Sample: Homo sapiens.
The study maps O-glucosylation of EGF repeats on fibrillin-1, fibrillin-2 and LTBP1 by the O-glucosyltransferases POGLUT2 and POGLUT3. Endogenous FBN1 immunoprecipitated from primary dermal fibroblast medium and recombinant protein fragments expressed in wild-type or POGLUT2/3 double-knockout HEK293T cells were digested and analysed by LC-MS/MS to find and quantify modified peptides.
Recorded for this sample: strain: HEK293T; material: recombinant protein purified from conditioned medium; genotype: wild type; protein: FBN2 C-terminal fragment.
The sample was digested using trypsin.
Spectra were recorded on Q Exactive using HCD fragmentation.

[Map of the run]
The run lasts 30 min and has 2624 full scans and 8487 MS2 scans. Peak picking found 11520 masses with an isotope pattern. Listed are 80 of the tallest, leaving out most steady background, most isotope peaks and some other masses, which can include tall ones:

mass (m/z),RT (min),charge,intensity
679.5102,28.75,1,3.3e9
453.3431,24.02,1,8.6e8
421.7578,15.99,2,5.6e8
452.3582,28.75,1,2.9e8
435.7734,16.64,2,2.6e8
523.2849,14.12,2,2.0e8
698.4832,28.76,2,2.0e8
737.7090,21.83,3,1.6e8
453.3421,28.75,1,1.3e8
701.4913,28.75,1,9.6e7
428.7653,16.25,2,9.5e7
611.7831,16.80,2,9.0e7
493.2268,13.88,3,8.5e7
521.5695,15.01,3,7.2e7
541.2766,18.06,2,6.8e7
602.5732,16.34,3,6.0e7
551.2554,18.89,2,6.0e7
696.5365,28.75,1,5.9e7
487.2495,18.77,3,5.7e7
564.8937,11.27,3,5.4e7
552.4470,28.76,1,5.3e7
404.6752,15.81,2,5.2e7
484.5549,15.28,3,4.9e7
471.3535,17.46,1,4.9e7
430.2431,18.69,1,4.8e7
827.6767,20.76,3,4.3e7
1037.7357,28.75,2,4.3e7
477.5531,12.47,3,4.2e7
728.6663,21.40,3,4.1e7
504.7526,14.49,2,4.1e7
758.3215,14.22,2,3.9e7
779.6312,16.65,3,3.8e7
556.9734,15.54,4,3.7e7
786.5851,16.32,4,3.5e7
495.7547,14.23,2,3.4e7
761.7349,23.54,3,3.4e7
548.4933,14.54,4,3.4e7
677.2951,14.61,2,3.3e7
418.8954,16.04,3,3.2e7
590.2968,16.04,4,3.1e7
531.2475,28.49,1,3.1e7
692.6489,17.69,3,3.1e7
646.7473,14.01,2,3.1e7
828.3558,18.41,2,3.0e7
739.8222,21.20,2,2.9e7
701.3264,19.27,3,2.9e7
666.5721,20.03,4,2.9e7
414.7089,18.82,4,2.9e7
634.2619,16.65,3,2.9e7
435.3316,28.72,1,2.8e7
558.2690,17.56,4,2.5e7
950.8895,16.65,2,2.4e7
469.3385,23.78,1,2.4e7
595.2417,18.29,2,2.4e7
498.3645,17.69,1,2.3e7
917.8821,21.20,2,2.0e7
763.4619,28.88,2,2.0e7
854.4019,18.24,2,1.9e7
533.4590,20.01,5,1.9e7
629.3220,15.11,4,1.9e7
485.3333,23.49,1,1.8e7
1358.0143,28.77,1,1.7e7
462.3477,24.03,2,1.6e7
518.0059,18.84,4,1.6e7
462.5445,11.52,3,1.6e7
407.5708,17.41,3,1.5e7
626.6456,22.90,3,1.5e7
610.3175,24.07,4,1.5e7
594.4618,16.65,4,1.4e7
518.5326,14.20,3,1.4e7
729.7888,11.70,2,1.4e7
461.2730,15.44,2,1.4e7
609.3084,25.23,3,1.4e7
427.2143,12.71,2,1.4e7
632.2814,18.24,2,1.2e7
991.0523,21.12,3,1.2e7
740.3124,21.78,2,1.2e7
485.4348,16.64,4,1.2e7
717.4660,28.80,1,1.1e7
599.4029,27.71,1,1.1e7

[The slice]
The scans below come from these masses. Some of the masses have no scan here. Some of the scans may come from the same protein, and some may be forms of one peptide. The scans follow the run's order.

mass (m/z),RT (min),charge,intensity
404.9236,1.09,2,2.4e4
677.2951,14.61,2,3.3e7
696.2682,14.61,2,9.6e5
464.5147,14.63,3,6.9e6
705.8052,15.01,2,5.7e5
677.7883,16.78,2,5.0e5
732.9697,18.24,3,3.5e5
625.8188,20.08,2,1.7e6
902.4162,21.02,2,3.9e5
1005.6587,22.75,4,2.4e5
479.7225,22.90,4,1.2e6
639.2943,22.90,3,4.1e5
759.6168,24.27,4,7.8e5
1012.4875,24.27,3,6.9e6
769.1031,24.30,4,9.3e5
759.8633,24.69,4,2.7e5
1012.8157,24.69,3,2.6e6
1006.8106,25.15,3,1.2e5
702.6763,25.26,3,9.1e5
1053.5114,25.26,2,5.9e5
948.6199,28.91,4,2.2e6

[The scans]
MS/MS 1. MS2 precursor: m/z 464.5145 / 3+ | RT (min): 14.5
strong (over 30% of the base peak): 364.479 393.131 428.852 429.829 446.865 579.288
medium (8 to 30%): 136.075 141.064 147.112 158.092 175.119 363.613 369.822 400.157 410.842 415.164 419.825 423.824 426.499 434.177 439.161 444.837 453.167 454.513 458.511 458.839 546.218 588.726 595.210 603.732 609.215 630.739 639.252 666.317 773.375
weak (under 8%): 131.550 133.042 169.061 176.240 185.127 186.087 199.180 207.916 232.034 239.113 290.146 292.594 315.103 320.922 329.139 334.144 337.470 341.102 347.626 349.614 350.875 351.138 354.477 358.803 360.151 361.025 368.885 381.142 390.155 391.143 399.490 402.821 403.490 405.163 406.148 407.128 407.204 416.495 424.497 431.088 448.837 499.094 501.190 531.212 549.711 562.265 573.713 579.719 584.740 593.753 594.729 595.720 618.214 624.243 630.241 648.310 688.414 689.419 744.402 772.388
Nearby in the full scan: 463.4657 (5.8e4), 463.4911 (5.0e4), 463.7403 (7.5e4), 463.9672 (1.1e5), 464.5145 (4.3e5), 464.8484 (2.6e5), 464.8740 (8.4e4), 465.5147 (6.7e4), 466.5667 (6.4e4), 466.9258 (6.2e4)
Interpretation: NADC[Carbamidomethyl]INSPGSYR with a calcium ion in place of two protons (+37.947 Da); the site is not settled
ID confidence: highly likely, 90%
Source protein: Fibrillin-2 (FBN2, P35556)
Ion assignments: y1 (175.119), y5 (579.288), y5 2+ (290.146), y6 (666.317), y10 2+ (603.732), y10 3+ (402.821), y11 2+ (639.252), y11 3+ (426.499), b2 (186.087), b4 (499.094), y3-H2O (407.204), y5-NH3 (562.265), y6-H2O (648.310), y10-H2O 2+ (594.729), y10-NH3 2+ (595.210), y11-H2O 2+ (630.241), y11-NH3 2+ (630.739), b2-NH3 (169.061), a2 (158.092), precursor-H2O 3+ (458.511), precursor-NH3 3+ (458.839), C(cam) immonium (133.042), Y immonium (136.075)

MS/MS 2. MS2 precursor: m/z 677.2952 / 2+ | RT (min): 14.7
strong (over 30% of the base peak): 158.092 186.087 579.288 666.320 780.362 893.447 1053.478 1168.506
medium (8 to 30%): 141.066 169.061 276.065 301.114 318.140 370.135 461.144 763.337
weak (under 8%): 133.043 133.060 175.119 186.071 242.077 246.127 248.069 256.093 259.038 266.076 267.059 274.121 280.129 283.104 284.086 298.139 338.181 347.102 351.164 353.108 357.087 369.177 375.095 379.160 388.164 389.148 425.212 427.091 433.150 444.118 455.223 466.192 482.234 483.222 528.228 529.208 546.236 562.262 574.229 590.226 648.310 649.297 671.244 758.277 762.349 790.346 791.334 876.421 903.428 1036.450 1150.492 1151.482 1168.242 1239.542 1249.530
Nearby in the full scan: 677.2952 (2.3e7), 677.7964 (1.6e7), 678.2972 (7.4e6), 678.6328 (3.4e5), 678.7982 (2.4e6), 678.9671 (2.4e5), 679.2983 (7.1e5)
Against scan 1, the neutral mass is about 37.95 Da lighter. The peaks in common include scan 1's b2, y1, y5 and y6. Shifted by that mass: that scan's b4 to 461.144.
Interpretation: NADC[Carbamidomethyl]INSPGSYR
ID confidence: almost certain, 99%
Source protein: Fibrillin-2 (FBN2, P35556)
Ion assignments: y1 (175.119), y2 (338.181), y3 (425.212), y4 (482.234), y5 (579.288), y6 (666.320), y7 (780.362), y8 (893.447), y9 (1053.478), y10 (1168.506), y11 (1239.542), b2 (186.087), b3 (301.114), b4 (461.144), b5 (574.229), y5-NH3 (562.262), y6-H2O (648.310), y6-NH3 (649.297), y7-H2O (762.349), y7-NH3 (763.337), y8-NH3 (876.421), y9-NH3 (1036.450), y10-H2O (1150.492), y10-NH3 (1151.482), b2-NH3 (169.061), b3-H2O (283.104), b3-NH3 (284.086), b4-NH3 (444.118), b6-NH3 (671.244), b7-NH3 (758.277), a2 (158.092), a4 (433.150), a5 (546.236), internal C[Carbamidomethyl]I-CO (246.127), internal DC[Carbamidomethyl]-CO (248.069), internal C[Carbamidomethyl]I (274.121), internal DC[Carbamidomethyl] (276.065), internal ADC[Carbamidomethyl] (347.102), internal C[Carbamidomethyl]IN (388.164), internal DC[Carbamidomethyl]I (389.148), C(cam) immonium (133.043)

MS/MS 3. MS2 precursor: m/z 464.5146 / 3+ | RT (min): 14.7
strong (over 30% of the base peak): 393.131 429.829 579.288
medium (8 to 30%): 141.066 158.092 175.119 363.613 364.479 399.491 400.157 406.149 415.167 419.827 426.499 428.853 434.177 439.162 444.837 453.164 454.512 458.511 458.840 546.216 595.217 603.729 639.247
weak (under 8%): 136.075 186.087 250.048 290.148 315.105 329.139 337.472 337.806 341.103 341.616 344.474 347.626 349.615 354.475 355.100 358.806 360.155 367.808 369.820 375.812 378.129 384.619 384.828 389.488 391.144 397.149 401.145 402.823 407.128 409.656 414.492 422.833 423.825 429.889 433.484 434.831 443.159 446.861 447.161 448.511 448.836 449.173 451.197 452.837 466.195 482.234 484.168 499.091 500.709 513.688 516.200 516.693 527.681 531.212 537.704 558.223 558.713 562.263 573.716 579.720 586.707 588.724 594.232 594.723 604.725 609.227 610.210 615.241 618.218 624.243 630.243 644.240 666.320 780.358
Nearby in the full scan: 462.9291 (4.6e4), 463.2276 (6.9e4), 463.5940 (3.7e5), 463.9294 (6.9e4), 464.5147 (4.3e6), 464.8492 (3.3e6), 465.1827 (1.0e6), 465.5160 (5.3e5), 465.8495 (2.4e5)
Same precursor as scan 1 and at about the same time. Shared peaks include scan 1's y1, y5, y5 2+, y6, y10 2+, y10 3+, y11 2+ and y11 3+.
Interpretation: NADC[Carbamidomethyl]INSPGSYR with a calcium ion in place of two protons (+37.947 Da) (unlocalised)
ID confidence: highly likely, 90%
Source protein: Fibrillin-2 (FBN2, P35556)
Ion assignments: y1 (175.119), y4 (482.234), y5 (579.288), y5 2+ (290.148), y6 (666.320), y7 (780.358), y10 2+ (603.729), y10 3+ (402.823), y11 2+ (639.247), y11 3+ (426.499), b2 (186.087), b4 (499.091), y5-NH3 (562.263), y10-H2O 2+ (594.723), y10-NH3 2+ (595.217), y11-H2O 2+ (630.243), a2 (158.092), precursor-H2O 3+ (458.511), precursor-NH3 3+ (458.840), Y immonium (136.075)

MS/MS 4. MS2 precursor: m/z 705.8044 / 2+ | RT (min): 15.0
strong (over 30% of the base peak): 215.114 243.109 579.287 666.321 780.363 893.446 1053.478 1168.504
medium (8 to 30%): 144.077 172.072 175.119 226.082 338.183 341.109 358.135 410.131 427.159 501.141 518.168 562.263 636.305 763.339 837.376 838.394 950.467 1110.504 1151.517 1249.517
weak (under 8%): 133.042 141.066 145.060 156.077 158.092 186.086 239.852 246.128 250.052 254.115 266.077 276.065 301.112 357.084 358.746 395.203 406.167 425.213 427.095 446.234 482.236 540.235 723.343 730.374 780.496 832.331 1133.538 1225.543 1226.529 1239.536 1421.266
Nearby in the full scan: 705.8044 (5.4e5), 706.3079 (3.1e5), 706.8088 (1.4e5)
Relative to scan 2, the neutral mass is about 57.02 Da heavier. The peaks in common include scan 2's y4, y5, y6, y7, y8, y9, y10 and y11. Moved by the same mass: scan 2's b2 to 243.109, b3 to 358.135, b4 to 518.168.
Interpretation: [Carbamidomethyl]-NADC[Carbamidomethyl]INSPGSYR
ID confidence: more likely than not, 75%
Source protein: Fibrillin-2 (FBN2, P35556), if the peptide is right
Ion assignments: y1 (175.119), y2 (338.183), y3 (425.213), y4 (482.236), y5 (579.287), y6 (666.321), y7 (780.363), y8 (893.446), y9 (1053.478), y10 (1168.504), y11 (1239.536), b1 (172.072), b2 (243.109), b3 (358.135), b4 (518.168), b7 (832.331), y1-NH3 (158.092), y5-NH3 (562.263), y7-NH3 (763.339), b2-NH3 (226.082), b3-NH3 (341.109), b4-NH3 (501.141), a1 (144.077), a2 (215.114), internal GS (145.060), internal DC[Carbamidomethyl] (276.065), C(cam) immonium (133.042)

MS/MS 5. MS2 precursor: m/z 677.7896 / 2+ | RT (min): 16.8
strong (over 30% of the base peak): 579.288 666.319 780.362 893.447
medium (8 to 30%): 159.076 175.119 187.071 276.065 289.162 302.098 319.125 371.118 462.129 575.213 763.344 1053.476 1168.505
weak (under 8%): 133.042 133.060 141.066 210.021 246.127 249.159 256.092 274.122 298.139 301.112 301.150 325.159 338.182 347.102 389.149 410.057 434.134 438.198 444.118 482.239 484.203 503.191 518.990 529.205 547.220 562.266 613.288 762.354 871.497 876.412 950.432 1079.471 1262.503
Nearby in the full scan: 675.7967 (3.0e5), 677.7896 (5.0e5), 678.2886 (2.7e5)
Compared with scan 2, the neutral mass is about 0.99 Da heavier. Recurring here: scan 2's y2, y4, y5, y6, y7, y8, y9 and y10. Moved by the same mass: scan 2's b2 to 187.071, b3 to 302.098, b4 to 462.129, b5 to 575.213.
Interpretation: N[Deamidated]ADC[Carbamidomethyl]INSPGSYR
ID confidence: almost certain, 99%
Source protein: Fibrillin-2 (FBN2, P35556)
Ion assignments: y1 (175.119), y2 (338.182), y4 (482.239), y5 (579.288), y6 (666.319), y7 (780.362), y8 (893.447), y9 (1053.476), y10 (1168.505), b2 (187.071), b3 (302.098), b4 (462.129), b5 (575.213), y5-NH3 (562.266), y7-H2O (762.354), y7-NH3 (763.344), y8-NH3 (876.412), b4-H2O (444.118), a2 (159.076), a4 (434.134), a5 (547.220), internal C[Carbamidomethyl]I-CO (246.127), internal C[Carbamidomethyl]I (274.122), internal DC[Carbamidomethyl] (276.065), internal ADC[Carbamidomethyl] (347.102), internal DC[Carbamidomethyl]I (389.149), internal DC[Carbamidomethyl]IN (503.191), C(cam) immonium (133.042)

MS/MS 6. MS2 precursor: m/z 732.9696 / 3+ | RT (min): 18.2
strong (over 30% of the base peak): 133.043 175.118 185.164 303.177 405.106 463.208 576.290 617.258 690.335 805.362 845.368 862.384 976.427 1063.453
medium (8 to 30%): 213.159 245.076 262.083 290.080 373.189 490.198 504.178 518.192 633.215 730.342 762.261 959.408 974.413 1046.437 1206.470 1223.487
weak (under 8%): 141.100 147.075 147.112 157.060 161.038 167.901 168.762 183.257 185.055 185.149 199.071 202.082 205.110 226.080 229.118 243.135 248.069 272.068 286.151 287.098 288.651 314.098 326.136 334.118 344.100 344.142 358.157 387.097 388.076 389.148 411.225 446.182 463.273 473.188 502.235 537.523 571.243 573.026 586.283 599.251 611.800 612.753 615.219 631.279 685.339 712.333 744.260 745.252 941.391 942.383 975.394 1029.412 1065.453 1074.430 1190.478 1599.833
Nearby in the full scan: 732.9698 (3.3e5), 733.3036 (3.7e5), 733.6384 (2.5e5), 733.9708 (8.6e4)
Interpretation: LVC[Carbamidomethyl]EDIDEC[Carbamidomethyl]SNGDNLC[Carbamidomethyl]QR
ID confidence: almost certain, 99%
Source protein: Fibrillin-2 (FBN2, P35556)
Ion assignments: y1 (175.118), y2 (303.177), y3 (463.208), y4 (576.290), y4 2+ (288.651), y5 (690.335), y6 (805.362), y7 (862.384), y8 (976.427), y9 (1063.453), y10 (1223.487), b2 (213.159), b3 (373.189), b4 (502.235), b5 (617.258), b6 (730.342), b7 (845.368), b8 (974.413), y2-NH3 (286.151), y3-NH3 (446.182), y8-NH3 (959.408), y9-NH3 (1046.437), y10-NH3 (1206.470), b5-H2O (599.251), b6-H2O (712.333), a2 (185.164), internal SN (202.082), internal DI (229.118), internal ED (245.076), internal C[Carbamidomethyl]S (248.069), internal C[Carbamidomethyl]E-CO (262.083), internal C[Carbamidomethyl]E-H2O (272.068), internal NGD (287.098), internal C[Carbamidomethyl]E (290.080), internal DID (344.142), internal EDI (358.157), internal C[Carbamidomethyl]ED-H2O (387.097), internal VC[Carbamidomethyl]E (389.148), internal C[Carbamidomethyl]ED (405.106), internal EDID (473.188), internal VC[Carbamidomethyl]ED (504.178), internal C[Carbamidomethyl]EDI (518.192), C(cam) immonium (133.043)

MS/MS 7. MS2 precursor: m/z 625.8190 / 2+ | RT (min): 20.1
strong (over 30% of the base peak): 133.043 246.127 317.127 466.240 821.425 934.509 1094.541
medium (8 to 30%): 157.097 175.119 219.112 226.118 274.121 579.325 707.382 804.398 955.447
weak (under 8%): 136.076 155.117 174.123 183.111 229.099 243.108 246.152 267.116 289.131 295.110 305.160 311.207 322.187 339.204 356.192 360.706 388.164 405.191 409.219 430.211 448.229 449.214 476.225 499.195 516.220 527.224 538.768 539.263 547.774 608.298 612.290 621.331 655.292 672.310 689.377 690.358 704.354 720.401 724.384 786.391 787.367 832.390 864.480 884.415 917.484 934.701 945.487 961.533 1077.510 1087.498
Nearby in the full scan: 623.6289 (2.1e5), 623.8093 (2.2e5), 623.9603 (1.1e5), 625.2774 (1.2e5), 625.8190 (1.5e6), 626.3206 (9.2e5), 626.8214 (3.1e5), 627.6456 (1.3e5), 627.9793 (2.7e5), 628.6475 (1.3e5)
Interpretation: GVC[Carbamidomethyl]INQIGSFR
ID confidence: almost certain, 99%
Source protein: Fibrillin-2 (FBN2, P35556)
Ion assignments: y1 (175.119), y2 (322.187), y3 (409.219), y4 (466.240), y5 (579.325), y6 (707.382), y7 (821.425), y8 (934.509), y9 (1094.541), y9 2+ (547.774), b2 (157.097), b3 (317.127), b4 (430.211), b6 (672.310), y2-NH3 (305.160), y4-H2O (448.229), y4-NH3 (449.214), y6-H2O (689.377), y6-NH3 (690.358), y7-NH3 (804.398), y8-NH3 (917.484), y9-NH3 (1077.510), y9-H2O 2+ (538.768), y9-NH3 2+ (539.263), b5-NH3 (527.224), b6-NH3 (655.292), a3 (289.131), internal NQ (243.108), internal C[Carbamidomethyl]I-CO (246.127), internal C[Carbamidomethyl]I (274.121), internal INQ (356.192), internal C[Carbamidomethyl]IN (388.164), internal C[Carbamidomethyl]INQ (516.220), C(cam) immonium (133.043)

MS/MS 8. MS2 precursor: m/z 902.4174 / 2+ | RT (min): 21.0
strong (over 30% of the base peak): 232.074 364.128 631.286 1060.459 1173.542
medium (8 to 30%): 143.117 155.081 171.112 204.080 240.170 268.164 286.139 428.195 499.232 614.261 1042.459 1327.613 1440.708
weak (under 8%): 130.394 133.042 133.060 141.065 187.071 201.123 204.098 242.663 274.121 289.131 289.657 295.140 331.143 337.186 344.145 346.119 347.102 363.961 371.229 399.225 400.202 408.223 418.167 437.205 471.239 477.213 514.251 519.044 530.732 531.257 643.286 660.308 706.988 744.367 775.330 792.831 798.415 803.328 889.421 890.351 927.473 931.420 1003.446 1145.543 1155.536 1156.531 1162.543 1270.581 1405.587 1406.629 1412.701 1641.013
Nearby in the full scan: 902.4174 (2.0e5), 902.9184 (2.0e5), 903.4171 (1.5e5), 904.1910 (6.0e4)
Interpretation: AVDIDEC[Carbamidomethyl]KEIPGIC[Carbamidomethyl]AN
ID confidence: almost certain, 99%
Source protein: Fibrillin-2 (FBN2, P35556)
Ion assignments: y1 (133.060), y2 (204.098), y3 (364.128), y4 (477.213), y6 (631.286), y7 (744.367), y12 (1405.587), b2 (171.112), b3 (286.139), b4 (399.225), b5 (514.251), b6 (643.286), b7 (803.328), b8 (931.420), b9 (1060.459), b9 2+ (530.732), b10 (1173.542), b11 (1270.581), b12 (1327.613), b13 (1440.708), y2-NH3 (187.071), y3-H2O (346.119), y3-NH3 (347.102), y6-NH3 (614.261), b9-H2O (1042.459), b10-H2O (1155.536), b10-NH3 (1156.531), a2 (143.117), a4 (371.229), a7 (775.330), a10 (1145.543), a13 (1412.701), internal PG (155.081), internal C[Carbamidomethyl]A-CO (204.080), internal C[Carbamidomethyl]A (232.074), internal IPG (268.164), internal IC[Carbamidomethyl] (274.121), internal C[Carbamidomethyl]K (289.131), internal GIC[Carbamidomethyl] (331.143), internal DID (344.145), internal PGIC[Carbamidomethyl] (428.195), internal PGIC[Carbamidomethyl]A (499.232), internal C[Carbamidomethyl]KEI (531.257), C(cam) immonium (133.042)

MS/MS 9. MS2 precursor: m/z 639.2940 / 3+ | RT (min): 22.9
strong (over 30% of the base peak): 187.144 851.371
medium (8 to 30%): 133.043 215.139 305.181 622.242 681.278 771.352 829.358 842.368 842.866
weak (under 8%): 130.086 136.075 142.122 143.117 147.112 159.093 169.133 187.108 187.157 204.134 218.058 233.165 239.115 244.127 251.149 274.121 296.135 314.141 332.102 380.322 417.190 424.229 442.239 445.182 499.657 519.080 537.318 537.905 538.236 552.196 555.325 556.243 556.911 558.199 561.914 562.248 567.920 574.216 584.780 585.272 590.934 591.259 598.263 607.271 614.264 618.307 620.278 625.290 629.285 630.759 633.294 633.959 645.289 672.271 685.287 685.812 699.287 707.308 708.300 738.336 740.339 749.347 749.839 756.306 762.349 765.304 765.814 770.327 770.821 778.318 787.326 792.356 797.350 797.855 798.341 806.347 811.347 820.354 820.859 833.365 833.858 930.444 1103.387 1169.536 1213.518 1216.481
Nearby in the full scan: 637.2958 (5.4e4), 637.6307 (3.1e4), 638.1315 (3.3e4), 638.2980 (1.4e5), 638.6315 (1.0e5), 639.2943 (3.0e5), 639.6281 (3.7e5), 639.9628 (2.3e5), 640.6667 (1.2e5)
Interpretation: TIC[Carbamidomethyl]GNIPGFTFDIHTGK and a calcium ion in place of two protons (+37.947 Da), position not fixed by the fragments
ID confidence: highly likely, 90%
Source protein: Fibrillin-2 (FBN2, P35556)
Ion assignments: y1 (147.112), y2 (204.134), y3 (305.181), y4 (442.239), y5 (555.325), y6 (708.300), y11 2+ (629.285), y14 2+ (771.352), y15 2+ (851.371), b2 (215.139), b14 2+ (806.347), y1-NH3 (130.086), y2-NH3 (187.108), y4-H2O (424.229), y5-H2O (537.318), y11-H2O 2+ (620.278), y14-H2O 2+ (762.349), y15-H2O 2+ (842.368), y15-NH3 2+ (842.866), b14-H2O 2+ (797.350), a2 (187.144), precursor-H2O 3+ (633.294), internal C[Carbamidomethyl]G (218.058), internal HT (239.115), internal IH (251.149), internal IC[Carbamidomethyl] (274.121), internal HTG (296.135), internal C[Carbamidomethyl]GN (332.102), internal IC[Carbamidomethyl]GN (445.182), C(cam) immonium (133.043), b14-H2O 2+ M+1 (797.855)

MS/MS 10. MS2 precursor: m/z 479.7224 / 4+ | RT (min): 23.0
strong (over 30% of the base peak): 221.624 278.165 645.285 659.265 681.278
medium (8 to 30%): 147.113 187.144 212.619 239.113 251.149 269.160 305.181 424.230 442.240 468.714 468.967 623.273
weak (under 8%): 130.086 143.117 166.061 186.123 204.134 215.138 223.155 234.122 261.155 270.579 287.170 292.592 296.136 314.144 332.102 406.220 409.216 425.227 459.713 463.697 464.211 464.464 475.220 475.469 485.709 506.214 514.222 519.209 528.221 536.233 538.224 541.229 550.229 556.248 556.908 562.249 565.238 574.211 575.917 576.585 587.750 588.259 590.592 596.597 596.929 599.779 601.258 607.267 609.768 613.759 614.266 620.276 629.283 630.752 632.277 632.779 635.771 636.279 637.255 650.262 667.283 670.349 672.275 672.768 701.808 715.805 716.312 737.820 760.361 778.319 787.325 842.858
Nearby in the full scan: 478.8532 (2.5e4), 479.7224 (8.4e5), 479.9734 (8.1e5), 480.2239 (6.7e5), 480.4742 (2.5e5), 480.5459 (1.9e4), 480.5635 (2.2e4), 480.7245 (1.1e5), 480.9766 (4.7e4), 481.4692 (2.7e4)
The same neutral mass and time as scan 9, whose b2, y2, y3, y4 and y11 2+ are here too. So it is probably the same peptide, although on its own this scan gives no match.
Interpretation: none found

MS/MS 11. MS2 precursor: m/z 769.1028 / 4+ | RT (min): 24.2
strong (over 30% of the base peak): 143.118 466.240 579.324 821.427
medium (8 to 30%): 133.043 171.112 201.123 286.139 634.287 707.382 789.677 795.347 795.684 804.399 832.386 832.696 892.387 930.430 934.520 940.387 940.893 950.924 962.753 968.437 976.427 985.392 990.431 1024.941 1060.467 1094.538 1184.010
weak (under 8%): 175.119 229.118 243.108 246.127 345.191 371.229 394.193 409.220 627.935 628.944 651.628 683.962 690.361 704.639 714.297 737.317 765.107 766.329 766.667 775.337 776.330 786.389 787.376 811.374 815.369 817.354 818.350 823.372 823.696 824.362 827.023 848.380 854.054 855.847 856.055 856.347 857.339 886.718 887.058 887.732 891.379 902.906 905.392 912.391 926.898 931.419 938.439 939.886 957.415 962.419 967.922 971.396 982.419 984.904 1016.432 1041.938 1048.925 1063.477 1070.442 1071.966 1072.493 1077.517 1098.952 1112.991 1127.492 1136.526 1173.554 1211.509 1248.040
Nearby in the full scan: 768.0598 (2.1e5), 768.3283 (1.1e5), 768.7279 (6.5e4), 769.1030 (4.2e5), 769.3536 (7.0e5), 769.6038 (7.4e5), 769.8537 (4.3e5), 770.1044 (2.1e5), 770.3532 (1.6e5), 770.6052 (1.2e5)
Interpretation: unknown

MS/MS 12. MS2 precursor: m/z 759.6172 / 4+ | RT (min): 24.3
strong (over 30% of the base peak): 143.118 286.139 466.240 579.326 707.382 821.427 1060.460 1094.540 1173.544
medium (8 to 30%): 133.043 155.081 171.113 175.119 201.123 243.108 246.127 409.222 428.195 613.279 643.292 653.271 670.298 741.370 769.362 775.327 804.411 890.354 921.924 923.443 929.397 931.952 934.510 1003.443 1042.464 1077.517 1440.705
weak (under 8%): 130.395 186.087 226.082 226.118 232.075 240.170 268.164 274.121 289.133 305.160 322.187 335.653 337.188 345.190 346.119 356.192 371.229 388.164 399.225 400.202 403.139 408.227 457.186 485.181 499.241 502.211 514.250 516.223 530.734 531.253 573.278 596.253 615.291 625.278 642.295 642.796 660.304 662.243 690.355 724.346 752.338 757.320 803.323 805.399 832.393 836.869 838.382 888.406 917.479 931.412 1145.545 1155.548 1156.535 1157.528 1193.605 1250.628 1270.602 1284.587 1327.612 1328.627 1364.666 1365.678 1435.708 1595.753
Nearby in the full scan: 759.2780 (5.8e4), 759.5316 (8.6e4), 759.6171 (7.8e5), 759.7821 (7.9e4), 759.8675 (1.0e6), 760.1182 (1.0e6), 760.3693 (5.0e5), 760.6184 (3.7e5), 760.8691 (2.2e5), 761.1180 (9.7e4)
Against scan 8, the neutral mass is about 1231.62 Da heavier. Shared peaks include scan 8's b7, b8, b9, b9 2+, b10, b11, b12 and b13. Moved by the same mass: that scan's y1 to 1364.666 (y12 here), y2 to 1435.708 (y13 here), y3 to 1595.753 (y14 here).
Interpretation: AVDIDEC[Carbamidomethyl]KEIPGIC[Carbamidomethyl]ANGVC[Carbamidomethyl]INQIGSFR
ID confidence: almost certain, 99%
Source protein: Fibrillin-2 (FBN2, P35556)
Ion assignments: y1 (175.119), y2 (322.187), y3 (409.222), y4 (466.240), y5 (579.326), y6 (707.382), y7 (821.427), y8 (934.510), y9 (1094.540), y10 (1193.605), y11 (1250.628), y12 (1364.666), y13 (1435.708), y14 (1595.753), y17 2+ (931.952), b2 (171.113), b3 (286.139), b4 (399.225), b5 (514.250), b6 (643.292), b7 (803.323), b8 (931.412), b9 (1060.460), b9 2+ (530.734), b10 (1173.544), b11 (1270.602), b12 (1327.612), b13 (1440.705), b17 2+ (921.924), y2-NH3 (305.160), y6-NH3 (690.355), y6-H2O 2+ (345.190), y8-NH3 (917.479), y9-NH3 (1077.517), y17-NH3 2+ (923.443), b6-H2O (625.278), a2 (143.118), a4 (371.229), a7 (775.327), a10 (1145.545), internal PG (155.081), internal AN (186.087), internal C[Carbamidomethyl]A (232.075), internal NQ (243.108), internal IC[Carbamidomethyl]-CO (246.127), internal IPG (268.164), internal IC[Carbamidomethyl] (274.121), internal C[Carbamidomethyl]K (289.133), internal C[Carbamidomethyl]AN (346.119), internal INQ (356.192), internal C[Carbamidomethyl]IN (388.164), internal C[Carbamidomethyl]ANG (403.139), internal PGIC[Carbamidomethyl] (428.195), internal C[Carbamidomethyl]INQ (516.223), internal PGIC[Carbamidomethyl]AN (613.279), C(cam) immonium (133.043), b12 M+1 (1328.627), y12 M+1 (1365.678)

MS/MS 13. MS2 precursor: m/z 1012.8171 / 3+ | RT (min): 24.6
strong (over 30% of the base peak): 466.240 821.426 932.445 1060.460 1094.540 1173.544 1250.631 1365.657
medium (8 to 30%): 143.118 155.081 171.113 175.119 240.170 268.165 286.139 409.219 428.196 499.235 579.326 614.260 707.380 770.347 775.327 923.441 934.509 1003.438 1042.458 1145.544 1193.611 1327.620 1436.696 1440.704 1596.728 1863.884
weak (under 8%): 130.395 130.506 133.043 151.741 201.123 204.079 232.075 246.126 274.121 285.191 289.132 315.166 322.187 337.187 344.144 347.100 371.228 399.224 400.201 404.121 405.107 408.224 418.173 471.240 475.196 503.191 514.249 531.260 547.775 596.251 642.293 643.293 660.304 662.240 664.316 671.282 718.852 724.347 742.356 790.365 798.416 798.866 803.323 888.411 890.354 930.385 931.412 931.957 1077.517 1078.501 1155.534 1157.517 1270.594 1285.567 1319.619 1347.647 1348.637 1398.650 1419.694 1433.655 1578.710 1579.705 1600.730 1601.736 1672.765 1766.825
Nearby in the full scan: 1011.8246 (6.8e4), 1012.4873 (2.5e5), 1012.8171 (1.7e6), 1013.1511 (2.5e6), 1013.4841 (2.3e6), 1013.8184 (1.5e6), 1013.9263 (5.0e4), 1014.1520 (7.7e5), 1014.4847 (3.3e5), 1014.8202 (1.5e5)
Relative to scan 12, this peptide measures about 0.99 Da heavier. Shared peaks include that scan's y4, y5, y6, y7, y8, y9, y10 and y11. Shifted by that mass, divided by the ion's charge: scan 12's y12 to 1365.657, y13 to 1436.696, y14 to 1596.728, y17 2+ to 932.445.
Interpretation: AVDIDEC[Carbamidomethyl]KEIPGIC[Carbamidomethyl]AN[Deamidated]GVC[Carbamidomethyl]INQIGSFR
ID confidence: almost certain, 99%
Source protein: Fibrillin-2 (FBN2, P35556)
Ion assignments: y1 (175.119), y2 (322.187), y3 (409.219), y4 (466.240), y5 (579.326), y6 (707.380), y7 (821.426), y8 (934.509), y9 (1094.540), y9 2+ (547.775), y10 (1193.611), y11 (1250.631), y12 (1365.657), y13 (1436.696), y13 2+ (718.852), y14 (1596.728), y14 2+ (798.866), y16 (1766.825), y17 (1863.884), y17 2+ (932.445), y25 2+ (1433.655), b2 (171.113), b3 (286.139), b4 (399.224), b5 (514.249), b6 (643.293), b7 (803.323), b8 (931.412), b9 (1060.460), b10 (1173.544), b11 (1270.594), b12 (1327.620), b12 2+ (664.316), b13 (1440.704), b14 (1600.730), y9-NH3 (1077.517), y12-H2O (1347.647), y12-NH3 (1348.637), y14-H2O (1578.710), y14-NH3 (1579.705), y17-H2O 2+ (923.441), b9-H2O (1042.458), b10-H2O (1155.534), a2 (143.118), a4 (371.228), a7 (775.327), a10 (1145.544), internal PG (155.081), internal C[Carbamidomethyl]A-CO (204.079), internal C[Carbamidomethyl]A (232.075), internal IC[Carbamidomethyl]-CO (246.126), internal IPG (268.165), internal IC[Carbamidomethyl] (274.121), internal C[Carbamidomethyl]K (289.132), internal DID (344.144), internal C[Carbamidomethyl]AN[Deamidated] (347.100), internal C[Carbamidomethyl]AN[Deamidated]G (404.121), internal DEC[Carbamidomethyl] (405.107), internal EC[Carbamidomethyl]K (418.173), internal PGIC[Carbamidomethyl] (428.196), internal PGIC[Carbamidomethyl]A (499.235), internal C[Carbamidomethyl]KEI (531.260), internal PGIC[Carbamidomethyl]AN[Deamidated] (614.260), C(cam) immonium (133.043), b14 M+1 (1601.736)

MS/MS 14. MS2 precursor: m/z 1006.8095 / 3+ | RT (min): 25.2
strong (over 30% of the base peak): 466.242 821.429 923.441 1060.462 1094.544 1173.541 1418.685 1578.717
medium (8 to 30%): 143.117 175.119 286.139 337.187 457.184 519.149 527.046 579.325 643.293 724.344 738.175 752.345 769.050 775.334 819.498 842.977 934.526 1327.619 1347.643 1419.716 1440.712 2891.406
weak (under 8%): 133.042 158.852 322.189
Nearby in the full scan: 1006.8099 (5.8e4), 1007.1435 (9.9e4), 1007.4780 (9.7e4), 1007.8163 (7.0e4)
Against scan 12, this peptide measures about 17.03 Da lighter. Shared peaks include that scan's b12, b13, y1, y2, y4, y5, y7 and y9. Moved by the same mass, divided by the ion's charge: scan 12's y12 to 1347.643, y13 to 1418.685, y14 to 1578.717, y17 2+ to 923.441.
Interpretation: AVDIDEC[Carbamidomethyl]KEIPGIC[Carbamidomethyl]AN[Ammonia-loss]GVC[Carbamidomethyl]INQIGSFR
ID confidence: more likely than not, 70%
Source protein: Fibrillin-2 (FBN2, P35556), if the peptide is right
Ion assignments: y1 (175.119), y2 (322.189), y4 (466.242), y5 (579.325), y7 (821.429), y9 (1094.544), y12 (1347.643), y13 (1418.685), y14 (1578.717), y17 2+ (923.441), b3 (286.139), b6 (643.293), b9 (1060.462), b10 (1173.541), b12 (1327.619), b13 (1440.712), a2 (143.117), C(cam) immonium (133.042)

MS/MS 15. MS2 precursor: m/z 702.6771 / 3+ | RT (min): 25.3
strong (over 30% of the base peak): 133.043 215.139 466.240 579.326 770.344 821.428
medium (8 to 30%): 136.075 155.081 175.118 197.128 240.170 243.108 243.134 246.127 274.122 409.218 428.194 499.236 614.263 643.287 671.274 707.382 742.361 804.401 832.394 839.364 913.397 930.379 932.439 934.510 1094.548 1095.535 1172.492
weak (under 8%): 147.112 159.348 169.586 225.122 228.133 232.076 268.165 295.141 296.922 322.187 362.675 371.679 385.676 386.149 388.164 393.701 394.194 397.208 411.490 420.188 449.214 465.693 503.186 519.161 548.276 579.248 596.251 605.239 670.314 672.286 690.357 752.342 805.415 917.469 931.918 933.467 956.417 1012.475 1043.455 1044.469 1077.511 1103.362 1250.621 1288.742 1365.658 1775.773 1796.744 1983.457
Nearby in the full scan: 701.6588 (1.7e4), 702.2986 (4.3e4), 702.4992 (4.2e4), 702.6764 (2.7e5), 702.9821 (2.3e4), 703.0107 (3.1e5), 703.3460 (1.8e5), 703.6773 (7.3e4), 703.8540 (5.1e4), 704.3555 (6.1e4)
Compared with scan 13, the neutral mass is about 930.42 Da lighter. Shared peaks include scan 13's y5, y6, y7, y8, y9, y11, y12 and y17 2+. Moved by the same mass: scan 13's b12 to 397.208 (b4 here), b14 to 670.314 (b6 here).
Interpretation: EIPGIC[Carbamidomethyl]AN[Deamidated]GVC[Carbamidomethyl]INQIGSFR
ID confidence: almost certain, 98%
Source protein: Fibrillin-2 (FBN2, P35556)
Ion assignments: y1 (175.118), y2 (322.187), y3 (409.218), y4 (466.240), y5 (579.326), y6 (707.382), y7 (821.428), y8 (934.510), y9 (1094.548), y11 (1250.621), y12 (1365.658), y17 2+ (932.439), b2 (243.134), b4 (397.208), b6 (670.314), b9 (913.397), b10 (1012.475), b11 (1172.492), y4-NH3 (449.214), y6-NH3 (690.357), y7-NH3 (804.401), y8-NH3 (917.469), y9-NH3 (1077.511), b2-H2O (225.122), b8-NH3 (839.364), a2 (215.139), internal PG (155.081), internal IN (228.133), internal C[Carbamidomethyl]A (232.076), internal NQ (243.108), internal IC[Carbamidomethyl]-CO (246.127), internal IPG (268.165), internal IC[Carbamidomethyl] (274.122), internal C[Carbamidomethyl]IN (388.164), internal PGIC[Carbamidomethyl] (428.194), internal PGIC[Carbamidomethyl]A (499.236), internal PGIC[Carbamidomethyl]AN[Deamidated] (614.263), C(cam) immonium (133.043)

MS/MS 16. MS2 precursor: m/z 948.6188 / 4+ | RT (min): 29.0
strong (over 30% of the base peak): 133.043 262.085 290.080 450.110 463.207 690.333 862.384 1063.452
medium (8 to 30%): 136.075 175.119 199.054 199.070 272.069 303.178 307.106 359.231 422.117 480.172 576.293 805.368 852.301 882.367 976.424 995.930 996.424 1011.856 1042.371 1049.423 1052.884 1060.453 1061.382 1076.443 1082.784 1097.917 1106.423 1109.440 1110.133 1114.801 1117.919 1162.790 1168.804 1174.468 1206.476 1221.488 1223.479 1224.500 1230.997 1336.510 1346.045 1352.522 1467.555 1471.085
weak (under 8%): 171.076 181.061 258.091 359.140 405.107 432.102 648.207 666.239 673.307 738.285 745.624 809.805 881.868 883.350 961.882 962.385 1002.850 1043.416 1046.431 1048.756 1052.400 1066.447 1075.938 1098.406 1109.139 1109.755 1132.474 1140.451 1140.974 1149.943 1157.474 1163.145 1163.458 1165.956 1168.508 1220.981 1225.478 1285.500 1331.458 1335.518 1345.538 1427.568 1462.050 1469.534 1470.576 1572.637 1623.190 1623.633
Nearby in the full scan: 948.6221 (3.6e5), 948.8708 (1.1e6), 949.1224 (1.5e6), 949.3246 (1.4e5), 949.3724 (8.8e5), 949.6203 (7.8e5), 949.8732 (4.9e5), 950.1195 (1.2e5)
Relative to scan 6, this peptide measures about 1594.56 Da heavier. Recurring here: scan 6's y3, y4, y5, y6, y7, y8, y9 and y10.
Interpretation: C[Carbamidomethyl]EC[Carbamidomethyl]PTGFSYNDLLLVC[Carbamidomethyl]EDIDEC[Carbamidomethyl]SNGDNLC[Carbamidomethyl]QR with a calcium ion in place of two protons (+37.947 Da) (unlocalised)
ID confidence: highly likely, 90%
Source protein: Fibrillin-2 (FBN2, P35556)
Ion assignments: y1 (175.119), y2 (303.178), y3 (463.207), y4 (576.293), y5 (690.333), y6 (805.368), y7 (862.384), y8 (976.424), y9 (1063.452), y10 (1223.479), y11 (1352.522), y12 (1467.555), y16 2+ (1011.856), y17 2+ (1061.382), y18 2+ (1117.919), y19 2+ (1174.468), y20 2+ (1230.997), y22 2+ (1345.538), y24 2+ (1470.576), y26 2+ (1572.637), b2 (290.080), b3 (450.110), b5 (648.207), b7 (852.301), b11 (1331.458), y5-NH3 (673.307), y9-NH3 (1046.431), y10-NH3 (1206.476), y11-NH3 (1335.518), y16-H2O 2+ (1002.850), y17-NH3 2+ (1052.884), y19-NH3 2+ (1165.956), b2-H2O (272.069), b3-H2O (432.102), a1 (133.043), a2 (262.085), a3 (422.117), internal C[Carbamidomethyl]P (258.091), internal C[Carbamidomethyl]PT (359.140), internal DEC[Carbamidomethyl] (405.107), internal SYND (480.172), Y immonium (136.075), y24 2+ M+1 (1471.085)

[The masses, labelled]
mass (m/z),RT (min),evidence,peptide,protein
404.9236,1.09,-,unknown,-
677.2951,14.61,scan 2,NADC[Carbamidomethyl]INSPGSYR,FBN2
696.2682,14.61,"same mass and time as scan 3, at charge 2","NADC[Carbamidomethyl]INSPGSYR plus a calcium ion in place of two protons (+37.947 Da), site not determined",FBN2
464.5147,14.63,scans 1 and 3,"NADC[Carbamidomethyl]INSPGSYR, carrying a calcium ion in place of two protons (+37.947 Da) at an undetermined site",FBN2
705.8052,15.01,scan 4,[Carbamidomethyl]-NADC[Carbamidomethyl]INSPGSYR (uncertain),"FBN2, if the peptide is right"
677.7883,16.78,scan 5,N[Deamidated]ADC[Carbamidomethyl]INSPGSYR,FBN2
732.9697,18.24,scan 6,LVC[Carbamidomethyl]EDIDEC[Carbamidomethyl]SNGDNLC[Carbamidomethyl]QR,FBN2
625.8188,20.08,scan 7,GVC[Carbamidomethyl]INQIGSFR,FBN2
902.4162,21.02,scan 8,AVDIDEC[Carbamidomethyl]KEIPGIC[Carbamidomethyl]AN,FBN2
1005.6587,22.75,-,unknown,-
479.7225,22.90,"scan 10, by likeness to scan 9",TIC[Carbamidomethyl]GNIPGFTFDIHTGK with a calcium ion in place of two protons (+37.947 Da); the site is not settled,FBN2
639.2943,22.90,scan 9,"TIC[Carbamidomethyl]GNIPGFTFDIHTGK and a calcium ion in place of two protons (+37.947 Da), position not fixed by the fragments",FBN2
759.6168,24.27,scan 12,AVDIDEC[Carbamidomethyl]KEIPGIC[Carbamidomethyl]ANGVC[Carbamidomethyl]INQIGSFR,FBN2
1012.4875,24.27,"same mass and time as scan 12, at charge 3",AVDIDEC[Carbamidomethyl]KEIPGIC[Carbamidomethyl]ANGVC[Carbamidomethyl]INQIGSFR,FBN2
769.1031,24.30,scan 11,unknown,-
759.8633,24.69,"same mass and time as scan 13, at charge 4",AVDIDEC[Carbamidomethyl]KEIPGIC[Carbamidomethyl]AN[Deamidated]GVC[Carbamidomethyl]INQIGSFR,FBN2
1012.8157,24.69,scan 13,AVDIDEC[Carbamidomethyl]KEIPGIC[Carbamidomethyl]AN[Deamidated]GVC[Carbamidomethyl]INQIGSFR,FBN2
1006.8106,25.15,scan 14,AVDIDEC[Carbamidomethyl]KEIPGIC[Carbamidomethyl]AN[Ammonia-loss]GVC[Carbamidomethyl]INQIGSFR (uncertain),"FBN2, if the peptide is right"
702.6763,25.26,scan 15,EIPGIC[Carbamidomethyl]AN[Deamidated]GVC[Carbamidomethyl]INQIGSFR,FBN2
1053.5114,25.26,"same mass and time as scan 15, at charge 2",EIPGIC[Carbamidomethyl]AN[Deamidated]GVC[Carbamidomethyl]INQIGSFR,FBN2
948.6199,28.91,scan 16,C[Carbamidomethyl]EC[Carbamidomethyl]PTGFSYNDLLLVC[Carbamidomethyl]EDIDEC[Carbamidomethyl]SNGDNLC[Carbamidomethyl]QR + a calcium ion in place of two protons (+37.947 Da) (site open),FBN2

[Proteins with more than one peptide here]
- Scans 1, 2, 3, 5, 6, 7, 8, 9, 12, 13, 15 and 16: 8 peptides of Fibrillin-2 (FBN2, P35556). These scans cover residues 1789-1875 of its 2912 residues. Scans 4 and 14 may belong here too.